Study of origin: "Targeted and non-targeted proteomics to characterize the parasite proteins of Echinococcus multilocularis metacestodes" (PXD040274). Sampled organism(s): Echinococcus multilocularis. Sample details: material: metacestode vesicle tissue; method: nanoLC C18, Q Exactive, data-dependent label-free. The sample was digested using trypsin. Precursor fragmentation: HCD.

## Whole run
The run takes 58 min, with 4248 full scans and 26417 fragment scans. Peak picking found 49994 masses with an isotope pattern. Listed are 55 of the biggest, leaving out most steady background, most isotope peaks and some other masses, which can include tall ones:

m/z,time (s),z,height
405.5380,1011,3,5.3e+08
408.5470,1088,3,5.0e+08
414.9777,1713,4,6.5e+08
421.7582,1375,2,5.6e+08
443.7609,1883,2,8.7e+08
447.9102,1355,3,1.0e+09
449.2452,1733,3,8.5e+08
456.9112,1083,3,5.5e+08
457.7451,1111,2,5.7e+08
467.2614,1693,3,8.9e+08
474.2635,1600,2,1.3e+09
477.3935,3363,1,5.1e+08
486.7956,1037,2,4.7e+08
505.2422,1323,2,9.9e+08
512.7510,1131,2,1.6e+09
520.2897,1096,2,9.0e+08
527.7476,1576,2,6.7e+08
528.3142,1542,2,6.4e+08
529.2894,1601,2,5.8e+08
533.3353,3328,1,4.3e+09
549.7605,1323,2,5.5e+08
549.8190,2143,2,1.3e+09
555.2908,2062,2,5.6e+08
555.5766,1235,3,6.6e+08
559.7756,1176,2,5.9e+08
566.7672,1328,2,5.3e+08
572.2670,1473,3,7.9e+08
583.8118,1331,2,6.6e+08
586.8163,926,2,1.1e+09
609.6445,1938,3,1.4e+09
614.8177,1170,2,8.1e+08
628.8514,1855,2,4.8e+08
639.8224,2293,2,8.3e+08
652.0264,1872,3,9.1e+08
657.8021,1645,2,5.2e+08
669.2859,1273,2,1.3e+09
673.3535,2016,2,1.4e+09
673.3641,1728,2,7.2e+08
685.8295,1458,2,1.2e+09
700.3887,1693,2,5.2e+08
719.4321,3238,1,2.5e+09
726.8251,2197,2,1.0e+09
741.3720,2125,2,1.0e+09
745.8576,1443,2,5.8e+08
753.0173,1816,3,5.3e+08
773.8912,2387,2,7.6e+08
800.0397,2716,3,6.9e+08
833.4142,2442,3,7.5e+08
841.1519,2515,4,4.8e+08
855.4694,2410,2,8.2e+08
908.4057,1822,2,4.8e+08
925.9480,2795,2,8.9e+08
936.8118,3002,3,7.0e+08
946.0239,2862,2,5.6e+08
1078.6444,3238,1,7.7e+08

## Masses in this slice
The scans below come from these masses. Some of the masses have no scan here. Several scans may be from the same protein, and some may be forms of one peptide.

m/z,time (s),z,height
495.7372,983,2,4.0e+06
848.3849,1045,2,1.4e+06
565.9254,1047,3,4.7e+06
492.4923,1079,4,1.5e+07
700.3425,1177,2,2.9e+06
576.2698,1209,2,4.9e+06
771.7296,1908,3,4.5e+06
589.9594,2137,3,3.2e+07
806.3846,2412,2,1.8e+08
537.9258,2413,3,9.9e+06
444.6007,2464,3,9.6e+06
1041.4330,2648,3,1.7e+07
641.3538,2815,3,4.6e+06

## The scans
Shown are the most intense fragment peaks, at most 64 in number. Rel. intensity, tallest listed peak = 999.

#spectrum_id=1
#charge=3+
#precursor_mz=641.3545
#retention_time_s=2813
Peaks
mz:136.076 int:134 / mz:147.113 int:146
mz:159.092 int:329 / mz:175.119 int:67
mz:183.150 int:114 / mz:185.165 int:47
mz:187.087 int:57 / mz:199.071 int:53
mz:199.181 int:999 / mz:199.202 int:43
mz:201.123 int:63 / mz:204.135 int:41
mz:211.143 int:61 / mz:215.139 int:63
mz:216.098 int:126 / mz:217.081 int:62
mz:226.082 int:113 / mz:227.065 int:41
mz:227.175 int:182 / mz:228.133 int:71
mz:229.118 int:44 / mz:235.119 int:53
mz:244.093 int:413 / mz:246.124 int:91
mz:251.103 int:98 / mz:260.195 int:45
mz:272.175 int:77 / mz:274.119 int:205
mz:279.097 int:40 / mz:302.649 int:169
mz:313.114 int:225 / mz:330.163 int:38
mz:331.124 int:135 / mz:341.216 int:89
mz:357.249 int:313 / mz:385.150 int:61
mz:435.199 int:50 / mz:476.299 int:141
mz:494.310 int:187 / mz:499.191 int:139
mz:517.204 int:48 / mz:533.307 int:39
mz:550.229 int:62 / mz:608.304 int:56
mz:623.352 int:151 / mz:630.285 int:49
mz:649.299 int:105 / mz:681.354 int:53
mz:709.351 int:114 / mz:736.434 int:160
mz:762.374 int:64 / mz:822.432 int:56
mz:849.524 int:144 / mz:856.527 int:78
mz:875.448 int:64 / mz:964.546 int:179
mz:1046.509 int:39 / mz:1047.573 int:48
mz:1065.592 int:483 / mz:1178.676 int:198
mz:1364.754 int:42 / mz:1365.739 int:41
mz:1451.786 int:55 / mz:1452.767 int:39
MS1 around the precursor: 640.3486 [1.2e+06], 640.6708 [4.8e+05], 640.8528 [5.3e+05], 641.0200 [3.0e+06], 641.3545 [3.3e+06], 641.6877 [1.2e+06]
Proposed peptide: LINESWITDLIEHPIK at M+1
How sure: 99%
From: U4:U6 small nuclear ribonucleoprotein Prp3 (EmuJ_000797200, A0A068Y6I1)
What each peak is:
147.113,y1
159.092,imm W
183.150,int(PI-CO)
199.071,int(ES-H2O)
199.181,a2
201.123,int(DL-CO)
211.143,int(PI)
215.139,int(IT)
216.098,int(NE-CO)
217.081,int(ES)
226.082,int(NE-H2O)
227.175,b2
228.133,int(IN)
229.118,int(DL)
235.119,int(HP)
244.093,int(NE)
246.124,int(SW-CO)
260.195,y2
274.119,int(SW)
313.114,int(NES-H2O)
330.163,int(ITD)
331.124,int(NES)
341.216,b3
357.249,y3
476.299,y4-H2O
494.310,y4
517.204,int(NESW)
623.352,y5
736.434,y6
822.432,b14-H2O^2+
849.524,y7
964.546,y8
1047.573,y9-H2O
1065.592,y9
1178.676,y10
1364.754,y11
1451.786,y12

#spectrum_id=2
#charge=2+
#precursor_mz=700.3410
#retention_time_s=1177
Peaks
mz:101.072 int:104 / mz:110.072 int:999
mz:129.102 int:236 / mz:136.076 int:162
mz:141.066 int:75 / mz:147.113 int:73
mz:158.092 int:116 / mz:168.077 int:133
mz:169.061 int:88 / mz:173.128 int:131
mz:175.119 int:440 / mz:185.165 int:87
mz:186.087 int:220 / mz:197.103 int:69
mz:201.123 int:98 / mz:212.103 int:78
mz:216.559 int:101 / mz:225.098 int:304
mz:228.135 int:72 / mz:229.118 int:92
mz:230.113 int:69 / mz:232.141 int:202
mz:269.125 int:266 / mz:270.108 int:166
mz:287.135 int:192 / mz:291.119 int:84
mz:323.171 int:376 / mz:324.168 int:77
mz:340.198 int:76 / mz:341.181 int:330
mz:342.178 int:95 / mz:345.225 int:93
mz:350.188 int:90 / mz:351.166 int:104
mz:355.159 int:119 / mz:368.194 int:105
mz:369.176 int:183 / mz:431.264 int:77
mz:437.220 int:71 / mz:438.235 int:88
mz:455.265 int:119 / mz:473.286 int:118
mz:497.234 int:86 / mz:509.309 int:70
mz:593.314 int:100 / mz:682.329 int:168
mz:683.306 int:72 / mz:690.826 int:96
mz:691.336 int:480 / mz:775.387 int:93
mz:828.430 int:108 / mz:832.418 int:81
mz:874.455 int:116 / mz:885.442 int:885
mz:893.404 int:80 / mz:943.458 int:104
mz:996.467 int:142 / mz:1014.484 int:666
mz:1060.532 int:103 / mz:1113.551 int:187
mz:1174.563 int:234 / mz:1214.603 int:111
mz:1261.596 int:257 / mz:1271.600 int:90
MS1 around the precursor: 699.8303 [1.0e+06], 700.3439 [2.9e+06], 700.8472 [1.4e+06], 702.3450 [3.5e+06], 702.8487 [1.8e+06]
Proposed peptide: QGTVEGEPEQIGR
How sure: 99%
From: Beta arrestin 1 (EmuJ_000855900, A0A068YF66)
What each peak is:
101.072,a1
158.092,a2
168.077,b2-H2O
169.061,b2-NH3
173.128,int(TV-CO)
175.119,y1
186.087,b2
201.123,int(TV)
229.118,int(VE)
232.141,y2
269.125,b3-H2O
270.108,b3-NH3
287.135,b3
345.225,y3
355.159,int(PEQ)
368.194,b4-H2O
369.176,b4-NH3
473.286,y4
497.234,b5-H2O
683.306,b7-H2O
691.336,parent-H2O^2+
885.442,y8
996.467,y9-H2O
1014.484,y9
1113.551,y10
1214.603,y11

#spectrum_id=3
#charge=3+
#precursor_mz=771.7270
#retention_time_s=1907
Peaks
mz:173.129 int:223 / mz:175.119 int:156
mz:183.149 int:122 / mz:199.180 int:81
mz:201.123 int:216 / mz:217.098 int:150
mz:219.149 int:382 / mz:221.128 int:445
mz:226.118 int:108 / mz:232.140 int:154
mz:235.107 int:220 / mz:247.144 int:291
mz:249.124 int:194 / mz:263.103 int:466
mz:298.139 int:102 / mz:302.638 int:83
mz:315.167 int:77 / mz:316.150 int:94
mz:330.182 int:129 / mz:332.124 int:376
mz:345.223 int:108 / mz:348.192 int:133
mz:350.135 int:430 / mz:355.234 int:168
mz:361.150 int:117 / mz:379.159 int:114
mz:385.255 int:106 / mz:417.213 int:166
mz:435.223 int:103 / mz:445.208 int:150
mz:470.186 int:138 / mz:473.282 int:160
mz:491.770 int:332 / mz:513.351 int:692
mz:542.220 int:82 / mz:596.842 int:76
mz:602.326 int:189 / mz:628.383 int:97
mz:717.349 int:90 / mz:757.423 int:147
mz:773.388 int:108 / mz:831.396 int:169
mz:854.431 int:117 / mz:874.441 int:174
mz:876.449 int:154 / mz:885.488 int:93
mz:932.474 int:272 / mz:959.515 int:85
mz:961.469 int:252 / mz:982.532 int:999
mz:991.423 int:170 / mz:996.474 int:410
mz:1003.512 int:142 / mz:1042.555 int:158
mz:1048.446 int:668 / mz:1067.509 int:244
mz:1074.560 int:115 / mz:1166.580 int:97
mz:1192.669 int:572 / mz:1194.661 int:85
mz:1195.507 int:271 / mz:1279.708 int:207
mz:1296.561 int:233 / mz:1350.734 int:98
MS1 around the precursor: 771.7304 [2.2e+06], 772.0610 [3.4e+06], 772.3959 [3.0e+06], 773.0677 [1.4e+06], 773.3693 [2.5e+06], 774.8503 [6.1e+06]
Proposed peptide: FDSLVNGTEASPLPQEDPIRK
How sure: 99%
From: U4:U6 small nuclear ribonucleoprotein Prp3 (EmuJ_000797200, A0A068Y6I1)
What each peak is:
235.107,a2
263.103,b2
298.139,int(DSL-H2O)
316.150,int(DSL)
332.124,b3-H2O
350.135,b3
445.208,b4-H2O
470.186,int(PQED)
491.770,y8^2+
513.351,y4
596.842,y10^2+
628.383,y5
757.423,y6
876.449,y16^2+
885.488,y7
982.532,y8
1074.560,y20-H2O^2+
1192.669,y10
1279.708,y11
1350.734,y12

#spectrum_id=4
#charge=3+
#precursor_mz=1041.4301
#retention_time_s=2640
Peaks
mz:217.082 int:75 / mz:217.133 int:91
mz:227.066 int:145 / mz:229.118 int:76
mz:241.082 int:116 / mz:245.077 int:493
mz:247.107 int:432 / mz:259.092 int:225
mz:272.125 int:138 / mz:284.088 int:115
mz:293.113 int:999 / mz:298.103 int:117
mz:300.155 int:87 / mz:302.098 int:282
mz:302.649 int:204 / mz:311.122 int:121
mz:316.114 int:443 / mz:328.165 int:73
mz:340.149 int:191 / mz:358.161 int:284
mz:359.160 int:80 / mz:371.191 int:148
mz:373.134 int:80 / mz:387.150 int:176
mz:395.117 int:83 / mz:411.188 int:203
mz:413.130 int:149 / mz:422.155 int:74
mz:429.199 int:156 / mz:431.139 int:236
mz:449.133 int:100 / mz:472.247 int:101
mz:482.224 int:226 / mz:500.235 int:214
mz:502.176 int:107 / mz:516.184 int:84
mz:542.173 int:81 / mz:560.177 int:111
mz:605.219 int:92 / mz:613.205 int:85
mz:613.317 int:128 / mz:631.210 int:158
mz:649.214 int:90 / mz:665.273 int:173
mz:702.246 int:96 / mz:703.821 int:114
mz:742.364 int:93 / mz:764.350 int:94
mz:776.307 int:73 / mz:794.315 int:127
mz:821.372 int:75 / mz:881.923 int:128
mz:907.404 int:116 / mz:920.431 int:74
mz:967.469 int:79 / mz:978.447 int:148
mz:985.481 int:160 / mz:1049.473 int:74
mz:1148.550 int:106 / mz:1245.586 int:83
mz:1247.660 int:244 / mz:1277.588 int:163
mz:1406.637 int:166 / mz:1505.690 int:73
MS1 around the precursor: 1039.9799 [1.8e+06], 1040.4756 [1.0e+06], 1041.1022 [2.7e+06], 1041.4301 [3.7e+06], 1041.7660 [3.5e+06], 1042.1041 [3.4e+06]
Proposed peptide: EDLAALEKDYEEVGVDSMDEAAEDGEEY at M+1
How sure: 90%
From: Tubulin alpha chain (EmuJ_000413200, A0A068Y1I2)
What each peak is:
217.082,a2
227.066,b2-H2O
229.118,int(DL)
241.082,int(EE-H2O)
245.077,b2
259.092,int(EE)
272.125,int(GVD)
284.088,int(EDG-H2O)
293.113,y2-H2O
298.103,int(DEA-H2O)
300.155,int(DLA)
302.098,int(EDG)
311.122,y2
316.114,int(DEA)
340.149,b3-H2O
358.161,b3
371.191,int(DLAA)
373.134,int(AEDG)
387.150,int(DEAA)
411.188,b4-H2O
422.155,y3-H2O
429.199,b4
431.139,int(EDGE)
449.133,int(DSMD)
482.224,b5-H2O
500.235,b5
613.317,b6
703.821,b12^2+
742.364,b7
967.469,b9-H2O
985.481,b9
1148.550,b10
1277.588,b11
1406.637,b12
1505.690,b13

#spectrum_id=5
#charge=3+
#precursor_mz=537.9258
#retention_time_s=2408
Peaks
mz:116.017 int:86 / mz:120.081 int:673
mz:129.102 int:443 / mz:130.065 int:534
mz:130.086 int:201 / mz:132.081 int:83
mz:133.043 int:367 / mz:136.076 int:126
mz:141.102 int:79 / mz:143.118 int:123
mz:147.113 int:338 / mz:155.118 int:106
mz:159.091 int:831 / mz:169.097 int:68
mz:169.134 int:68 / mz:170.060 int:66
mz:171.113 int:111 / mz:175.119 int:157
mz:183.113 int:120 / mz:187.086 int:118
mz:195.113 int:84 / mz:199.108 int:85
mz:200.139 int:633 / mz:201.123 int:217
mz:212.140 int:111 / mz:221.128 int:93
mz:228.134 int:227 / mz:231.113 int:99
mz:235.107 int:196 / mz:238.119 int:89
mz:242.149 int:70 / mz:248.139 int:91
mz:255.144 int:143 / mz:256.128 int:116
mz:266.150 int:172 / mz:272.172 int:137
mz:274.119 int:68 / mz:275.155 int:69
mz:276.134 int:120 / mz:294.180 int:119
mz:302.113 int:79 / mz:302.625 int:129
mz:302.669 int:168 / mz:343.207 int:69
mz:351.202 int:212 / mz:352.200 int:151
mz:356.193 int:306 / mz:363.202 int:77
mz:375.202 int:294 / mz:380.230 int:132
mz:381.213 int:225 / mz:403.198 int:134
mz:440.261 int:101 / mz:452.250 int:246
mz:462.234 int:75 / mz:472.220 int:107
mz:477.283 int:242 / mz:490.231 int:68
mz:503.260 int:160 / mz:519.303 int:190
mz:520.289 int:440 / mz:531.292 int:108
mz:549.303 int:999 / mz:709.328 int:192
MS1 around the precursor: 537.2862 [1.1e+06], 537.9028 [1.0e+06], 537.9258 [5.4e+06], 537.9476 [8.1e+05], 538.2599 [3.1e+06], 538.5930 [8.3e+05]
Proposed peptide: NIQFVDWC[Carbamidomethyl]PTGFK
How sure: 99%
From: Tubulin alpha chain (EmuJ_000413200, A0A068Y1I2)
What each peak is:
120.081,imm F
129.102,y1-H2O
130.086,y1-NH3
133.043,imm C(cam)
147.113,y1
159.091,imm W
171.113,int(PT-CO)
199.108,int(PT)
200.139,a2
228.134,b2
238.119,int(PTG-H2O)
242.149,int(IQ)
248.139,int(QF-CO)
256.128,int(PTG)
266.150,y5-H2O^2+
274.119,int(DW-CO)
275.155,y5^2+
276.134,int(QF)
294.180,y2
302.113,int(DW)
351.202,y3
356.193,b3
375.202,int(QFV)
403.198,int(PTGF)
452.250,y4
490.231,int(QFVD)
503.260,b4
531.292,y5-H2O
549.303,y5
709.328,y6

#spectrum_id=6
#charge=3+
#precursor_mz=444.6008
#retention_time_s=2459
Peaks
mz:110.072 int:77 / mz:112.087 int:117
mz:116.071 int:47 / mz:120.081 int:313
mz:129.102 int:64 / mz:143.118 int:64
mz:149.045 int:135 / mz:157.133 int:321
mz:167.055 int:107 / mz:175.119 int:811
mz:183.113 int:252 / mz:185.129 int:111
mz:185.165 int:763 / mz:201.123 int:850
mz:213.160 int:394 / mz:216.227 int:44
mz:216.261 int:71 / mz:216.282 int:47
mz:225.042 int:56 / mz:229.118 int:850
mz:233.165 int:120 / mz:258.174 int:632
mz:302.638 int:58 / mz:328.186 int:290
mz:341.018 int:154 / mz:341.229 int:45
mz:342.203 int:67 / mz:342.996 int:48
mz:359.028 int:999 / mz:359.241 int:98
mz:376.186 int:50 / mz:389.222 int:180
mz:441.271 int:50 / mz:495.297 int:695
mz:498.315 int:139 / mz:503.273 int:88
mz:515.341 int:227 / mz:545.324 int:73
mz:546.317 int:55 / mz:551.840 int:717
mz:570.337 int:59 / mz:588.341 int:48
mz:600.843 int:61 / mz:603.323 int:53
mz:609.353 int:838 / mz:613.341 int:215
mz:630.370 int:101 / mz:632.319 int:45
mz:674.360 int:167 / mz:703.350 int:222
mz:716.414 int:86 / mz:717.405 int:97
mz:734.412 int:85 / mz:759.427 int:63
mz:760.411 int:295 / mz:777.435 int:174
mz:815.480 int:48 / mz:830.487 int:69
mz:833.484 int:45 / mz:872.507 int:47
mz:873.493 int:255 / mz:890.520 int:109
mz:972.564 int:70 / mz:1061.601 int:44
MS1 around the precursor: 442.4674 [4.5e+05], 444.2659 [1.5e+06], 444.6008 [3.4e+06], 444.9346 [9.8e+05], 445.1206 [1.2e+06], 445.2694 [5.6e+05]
Proposed peptide: unassigned

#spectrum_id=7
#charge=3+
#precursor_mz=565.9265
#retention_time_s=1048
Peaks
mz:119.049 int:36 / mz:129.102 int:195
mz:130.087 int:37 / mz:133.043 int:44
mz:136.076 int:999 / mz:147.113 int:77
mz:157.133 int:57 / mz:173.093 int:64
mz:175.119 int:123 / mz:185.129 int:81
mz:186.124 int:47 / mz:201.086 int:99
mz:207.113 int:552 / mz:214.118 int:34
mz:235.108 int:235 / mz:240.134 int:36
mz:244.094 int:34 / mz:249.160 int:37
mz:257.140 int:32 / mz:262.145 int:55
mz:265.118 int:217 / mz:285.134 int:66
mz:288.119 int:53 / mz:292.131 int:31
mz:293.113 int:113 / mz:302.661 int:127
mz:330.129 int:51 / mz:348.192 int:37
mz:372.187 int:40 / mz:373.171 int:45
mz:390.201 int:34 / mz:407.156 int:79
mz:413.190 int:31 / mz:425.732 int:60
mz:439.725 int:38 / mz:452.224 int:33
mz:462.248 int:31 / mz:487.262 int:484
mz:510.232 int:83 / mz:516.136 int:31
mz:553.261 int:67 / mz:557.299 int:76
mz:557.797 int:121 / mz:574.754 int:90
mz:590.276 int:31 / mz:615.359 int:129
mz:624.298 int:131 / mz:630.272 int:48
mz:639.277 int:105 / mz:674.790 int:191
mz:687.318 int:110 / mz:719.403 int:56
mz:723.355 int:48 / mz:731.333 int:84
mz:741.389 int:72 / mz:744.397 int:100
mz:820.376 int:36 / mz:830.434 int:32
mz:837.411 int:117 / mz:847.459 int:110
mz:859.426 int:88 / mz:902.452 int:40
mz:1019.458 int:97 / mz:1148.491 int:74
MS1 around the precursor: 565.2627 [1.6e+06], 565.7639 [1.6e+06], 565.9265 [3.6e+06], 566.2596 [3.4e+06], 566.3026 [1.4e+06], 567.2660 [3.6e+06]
Proposed peptide: AYIAEEC[Carbamidomethyl]DEKPQSR
How sure: 99%
From: Beta arrestin 1 (EmuJ_000855900, A0A068YF66)
What each peak is:
133.043,imm C(cam)
136.076,imm Y
157.133,int(IA-CO)
173.093,int(AE-CO)
175.119,y1
185.129,int(IA)
201.086,int(AE)
207.113,a2
235.108,b2
330.129,int(AEE)
348.192,b3
373.171,int(DEK)
487.262,y4
510.232,y8^2+
574.754,y9^2+
615.359,y5
630.272,y10-H2O^2+
639.277,y10^2+
674.790,y11^2+
731.333,y12^2+
744.397,y6
859.426,y7
1019.458,y8
1148.491,y9

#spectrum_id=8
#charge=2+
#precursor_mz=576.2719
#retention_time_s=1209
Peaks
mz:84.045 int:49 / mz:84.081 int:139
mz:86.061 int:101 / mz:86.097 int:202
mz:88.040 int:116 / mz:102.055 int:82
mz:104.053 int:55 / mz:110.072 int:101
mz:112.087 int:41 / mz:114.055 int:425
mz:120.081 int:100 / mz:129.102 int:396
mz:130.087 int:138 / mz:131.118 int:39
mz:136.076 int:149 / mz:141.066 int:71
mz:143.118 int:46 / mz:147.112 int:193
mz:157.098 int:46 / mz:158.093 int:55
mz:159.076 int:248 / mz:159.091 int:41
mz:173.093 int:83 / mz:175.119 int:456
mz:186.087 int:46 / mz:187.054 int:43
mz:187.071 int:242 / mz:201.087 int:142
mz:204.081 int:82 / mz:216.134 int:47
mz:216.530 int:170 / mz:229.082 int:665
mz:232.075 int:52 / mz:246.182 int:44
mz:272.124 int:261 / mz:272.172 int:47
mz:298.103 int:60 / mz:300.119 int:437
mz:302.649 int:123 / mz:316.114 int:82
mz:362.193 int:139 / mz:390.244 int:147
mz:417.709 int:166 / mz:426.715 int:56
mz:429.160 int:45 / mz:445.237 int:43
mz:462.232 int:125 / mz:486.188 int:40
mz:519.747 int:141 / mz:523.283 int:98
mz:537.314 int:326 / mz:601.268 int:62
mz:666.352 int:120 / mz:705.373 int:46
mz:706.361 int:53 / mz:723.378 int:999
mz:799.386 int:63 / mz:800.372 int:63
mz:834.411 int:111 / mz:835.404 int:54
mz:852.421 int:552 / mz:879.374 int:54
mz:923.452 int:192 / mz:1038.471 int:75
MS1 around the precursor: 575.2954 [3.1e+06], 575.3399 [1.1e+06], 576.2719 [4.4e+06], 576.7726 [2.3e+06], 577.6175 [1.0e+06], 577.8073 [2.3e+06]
Proposed peptide: [Acetyl]-ADAEGEFSKR
How sure: 99%
From: Beta arrestin 1 (EmuJ_000855900, A0A068YF66)
What each peak is:
84.045,imm E-H2O
84.081,imm K-NH3
86.061,a1
88.040,imm D
102.055,imm E
112.087,imm R-NH3
114.055,b1
120.081,imm F
158.093,y1-NH3
159.076,int(DA-CO)
175.119,y1
187.071,int(DA)
201.087,a2
216.134,int(SK)
229.082,b2
272.124,a3
298.103,int(DAE-H2O)
300.119,b3
316.114,int(DAE)
362.193,y6^2+
390.244,y3
417.709,y7-H2O^2+
426.715,y7^2+
429.160,b4
462.232,y8^2+
486.188,b5
519.747,y9^2+
537.314,y4
666.352,y5
705.373,y6-H2O
706.361,y6-NH3
723.378,y6
834.411,y7-H2O
835.404,y7-NH3
852.421,y7
923.452,y8
1038.471,y9

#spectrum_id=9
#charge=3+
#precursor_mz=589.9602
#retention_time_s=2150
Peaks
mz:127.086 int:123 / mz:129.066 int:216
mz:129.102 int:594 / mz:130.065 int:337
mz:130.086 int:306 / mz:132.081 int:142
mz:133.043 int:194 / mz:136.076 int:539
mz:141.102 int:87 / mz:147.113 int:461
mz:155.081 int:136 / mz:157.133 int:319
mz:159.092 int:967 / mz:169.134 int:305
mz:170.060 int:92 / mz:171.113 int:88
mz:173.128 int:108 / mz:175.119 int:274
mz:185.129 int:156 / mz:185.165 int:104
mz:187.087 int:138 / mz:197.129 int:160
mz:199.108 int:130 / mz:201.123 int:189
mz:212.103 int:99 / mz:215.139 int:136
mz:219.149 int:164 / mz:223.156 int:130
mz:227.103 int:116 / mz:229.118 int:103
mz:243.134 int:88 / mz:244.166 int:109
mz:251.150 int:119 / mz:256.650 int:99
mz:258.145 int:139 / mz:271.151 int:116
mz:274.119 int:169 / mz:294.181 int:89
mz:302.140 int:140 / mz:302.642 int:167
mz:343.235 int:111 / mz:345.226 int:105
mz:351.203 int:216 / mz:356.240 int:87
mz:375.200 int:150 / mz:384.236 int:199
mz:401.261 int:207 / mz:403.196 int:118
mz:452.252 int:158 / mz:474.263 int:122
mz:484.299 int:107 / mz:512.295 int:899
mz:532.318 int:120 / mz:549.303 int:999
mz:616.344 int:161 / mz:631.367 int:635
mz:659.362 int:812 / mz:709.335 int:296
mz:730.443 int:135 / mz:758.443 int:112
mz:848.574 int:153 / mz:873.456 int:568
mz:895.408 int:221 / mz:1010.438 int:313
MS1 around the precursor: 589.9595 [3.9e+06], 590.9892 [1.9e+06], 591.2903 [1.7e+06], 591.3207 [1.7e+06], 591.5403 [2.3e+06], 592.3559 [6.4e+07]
Relative to scan 5, this peptide measures about 156.10 Da heavier. Recurring here: that scan's y1, y2, y3, y4, y5 and y6. Moved by the same mass: scan 5's b2 to 384.236 (b3 here), b3 to 512.295 (b4 here), b4 to 659.362 (b5 here).
Proposed peptide: RNIQFVDWC[Carbamidomethyl]PTGFK
How sure: 99%
From: Tubulin alpha chain (EmuJ_000413200, A0A068Y1I2)
What each peak is:
129.102,y1-H2O
130.086,y1-NH3
133.043,imm C(cam)
147.113,y1
159.092,imm W
171.113,int(PT-CO)
199.108,int(PT)
256.650,b4^2+
271.151,b2
294.181,y2
351.203,y3
356.240,a3
375.200,int(QFV)
384.236,b3
403.196,int(PTGF)
452.252,y4
484.299,a4
512.295,b4
549.303,y5
631.367,a5
659.362,b5
709.335,y6
873.456,b7
895.408,y7
1010.438,y8

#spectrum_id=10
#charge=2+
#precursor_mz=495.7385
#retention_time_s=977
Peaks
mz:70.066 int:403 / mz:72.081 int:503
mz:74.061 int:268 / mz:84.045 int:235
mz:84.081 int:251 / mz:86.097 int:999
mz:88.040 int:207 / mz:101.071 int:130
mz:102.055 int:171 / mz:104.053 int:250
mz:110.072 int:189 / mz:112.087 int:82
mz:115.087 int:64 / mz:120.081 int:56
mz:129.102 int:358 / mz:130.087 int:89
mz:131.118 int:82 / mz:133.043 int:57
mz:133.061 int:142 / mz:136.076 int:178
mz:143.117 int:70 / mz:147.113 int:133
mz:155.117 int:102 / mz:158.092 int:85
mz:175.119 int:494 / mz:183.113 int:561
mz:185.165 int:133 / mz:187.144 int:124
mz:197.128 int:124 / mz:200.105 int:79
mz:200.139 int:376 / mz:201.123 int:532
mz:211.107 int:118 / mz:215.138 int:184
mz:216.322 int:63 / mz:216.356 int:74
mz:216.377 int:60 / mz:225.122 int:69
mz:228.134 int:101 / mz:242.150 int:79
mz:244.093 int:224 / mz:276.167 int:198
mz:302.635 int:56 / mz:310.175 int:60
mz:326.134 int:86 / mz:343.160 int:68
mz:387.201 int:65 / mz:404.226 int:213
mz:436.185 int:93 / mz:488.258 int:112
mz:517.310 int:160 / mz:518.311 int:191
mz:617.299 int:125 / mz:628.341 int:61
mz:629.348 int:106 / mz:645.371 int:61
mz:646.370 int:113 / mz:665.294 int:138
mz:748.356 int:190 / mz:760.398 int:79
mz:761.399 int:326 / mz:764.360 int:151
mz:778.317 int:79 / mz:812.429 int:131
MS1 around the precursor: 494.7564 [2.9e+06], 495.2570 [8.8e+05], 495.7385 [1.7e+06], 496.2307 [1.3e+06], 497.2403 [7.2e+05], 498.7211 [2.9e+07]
Proposed peptide: ELMENAQR
How sure: 60%
From: U4:U6 small nuclear ribonucleoprotein Prp3 (EmuJ_000797200, A0A068Y6I1), if the peptide is right
What each peak is:
84.045,imm E-H2O
86.097,imm L/I
101.071,imm Q
102.055,a1
104.053,imm M
112.087,imm R-NH3
158.092,y1-NH3
175.119,y1
215.138,a2
225.122,b2-H2O
488.258,y4
617.299,y5
Further peaks fit a co-eluting peptide: EVDQLQTR (2+, m/z 494.76): y2 276.167, y3 404.226, y4 517.310, y5 645.371, y6 760.398

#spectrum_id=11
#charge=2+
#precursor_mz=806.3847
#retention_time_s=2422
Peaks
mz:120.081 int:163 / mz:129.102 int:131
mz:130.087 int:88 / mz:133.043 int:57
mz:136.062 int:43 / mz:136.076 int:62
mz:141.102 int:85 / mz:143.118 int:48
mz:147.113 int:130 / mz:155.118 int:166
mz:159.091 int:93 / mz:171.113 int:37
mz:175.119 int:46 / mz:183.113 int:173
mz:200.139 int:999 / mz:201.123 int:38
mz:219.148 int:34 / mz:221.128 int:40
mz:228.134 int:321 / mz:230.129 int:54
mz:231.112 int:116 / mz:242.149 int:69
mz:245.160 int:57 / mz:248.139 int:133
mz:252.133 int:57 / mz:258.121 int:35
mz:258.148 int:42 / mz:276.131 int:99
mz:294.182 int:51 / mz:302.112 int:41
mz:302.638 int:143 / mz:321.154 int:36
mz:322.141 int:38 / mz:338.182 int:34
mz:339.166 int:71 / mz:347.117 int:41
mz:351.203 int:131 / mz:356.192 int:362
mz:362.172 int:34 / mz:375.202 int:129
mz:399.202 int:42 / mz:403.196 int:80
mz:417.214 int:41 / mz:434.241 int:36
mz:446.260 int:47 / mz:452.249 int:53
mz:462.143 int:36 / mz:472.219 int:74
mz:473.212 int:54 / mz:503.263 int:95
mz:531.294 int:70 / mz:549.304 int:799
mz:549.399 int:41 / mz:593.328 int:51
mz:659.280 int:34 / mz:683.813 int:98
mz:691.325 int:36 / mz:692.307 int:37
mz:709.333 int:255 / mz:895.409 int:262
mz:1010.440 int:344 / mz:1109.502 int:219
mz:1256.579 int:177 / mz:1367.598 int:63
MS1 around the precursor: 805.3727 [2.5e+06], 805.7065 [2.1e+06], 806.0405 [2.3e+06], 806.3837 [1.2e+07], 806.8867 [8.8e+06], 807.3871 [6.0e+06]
The same neutral mass as scan 5, in a different charge state and at about the same time. The peaks in common include scan 5's b3, b4, y1, y2, y3, y4, y5 and y6.
Proposed peptide: NIQFVDWC[Carbamidomethyl]PTGFK
How sure: 99%
From: Tubulin alpha chain (EmuJ_000413200, A0A068Y1I2)
What each peak is:
120.081,imm F
129.102,y1-H2O
130.087,y1-NH3
133.043,imm C(cam)
147.113,y1
159.091,imm W
200.139,a2
228.134,b2
242.149,int(IQ)
294.182,y2
302.112,int(DW)
338.182,b3-H2O
339.166,b3-NH3
347.117,int(WC[Carbamidomethyl])
351.203,y3
356.192,b3
362.172,int(FVD)
375.202,int(QFV)
403.196,int(PTGF)
434.241,y4-H2O
452.249,y4
462.143,int(DWC[Carbamidomethyl])
503.263,b4
531.294,y5-H2O
549.304,y5
683.813,y11-H2O^2+
691.325,y6-H2O
692.307,y6-NH3
709.333,y6
895.409,y7
1010.440,y8
1109.502,y9
1256.579,y10
1367.598,y11-NH3

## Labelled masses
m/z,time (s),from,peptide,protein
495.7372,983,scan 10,ELMENAQR (uncertain),"U4:U6 small nuclear ribonucleoprotein Prp3 (A0A068Y6I1), if the peptide is right"
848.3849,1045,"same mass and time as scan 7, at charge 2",AYIAEEC[Carbamidomethyl]DEKPQSR,Beta arrestin 1 (A0A068YF66)
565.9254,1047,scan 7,AYIAEEC[Carbamidomethyl]DEKPQSR,Beta arrestin 1 (A0A068YF66)
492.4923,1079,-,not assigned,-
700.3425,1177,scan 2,QGTVEGEPEQIGR,Beta arrestin 1 (A0A068YF66)
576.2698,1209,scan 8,[Acetyl]-ADAEGEFSKR,Beta arrestin 1 (A0A068YF66)
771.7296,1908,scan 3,FDSLVNGTEASPLPQEDPIRK,U4:U6 small nuclear ribonucleoprotein Prp3 (A0A068Y6I1)
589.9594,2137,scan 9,RNIQFVDWC[Carbamidomethyl]PTGFK,Tubulin alpha chain (A0A068Y1I2)
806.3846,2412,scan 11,NIQFVDWC[Carbamidomethyl]PTGFK,Tubulin alpha chain (A0A068Y1I2)
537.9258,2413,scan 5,NIQFVDWC[Carbamidomethyl]PTGFK,Tubulin alpha chain (A0A068Y1I2)
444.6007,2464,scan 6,not assigned,-
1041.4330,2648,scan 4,EDLAALEKDYEEVGVDSMDEAAEDGEEY at M+1,Tubulin alpha chain (A0A068Y1I2)
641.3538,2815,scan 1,LINESWITDLIEHPIK at M+1,U4:U6 small nuclear ribonucleoprotein Prp3 (A0A068Y6I1)

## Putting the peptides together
- Scans 1 and 3: 2 peptides of U4:U6 small nuclear ribonucleoprotein Prp3 (EmuJ_000797200, A0A068Y6I1). These scans cover residues 81-101 and 272-287 of its 616 residues. Scan 10 may belong here too.
- Scans 2, 7 and 8: 3 peptides of Beta arrestin 1 (EmuJ_000855900, A0A068YF66). These scans cover residues 2-11, 199-212 and 454-466 of its 563 residues.
- Scans 4, 5, 9 and 11: 3 peptides of Tubulin alpha chain (EmuJ_000413200, A0A068Y1I2). These scans cover residues 340-353 and 424-451 of its 451 residues.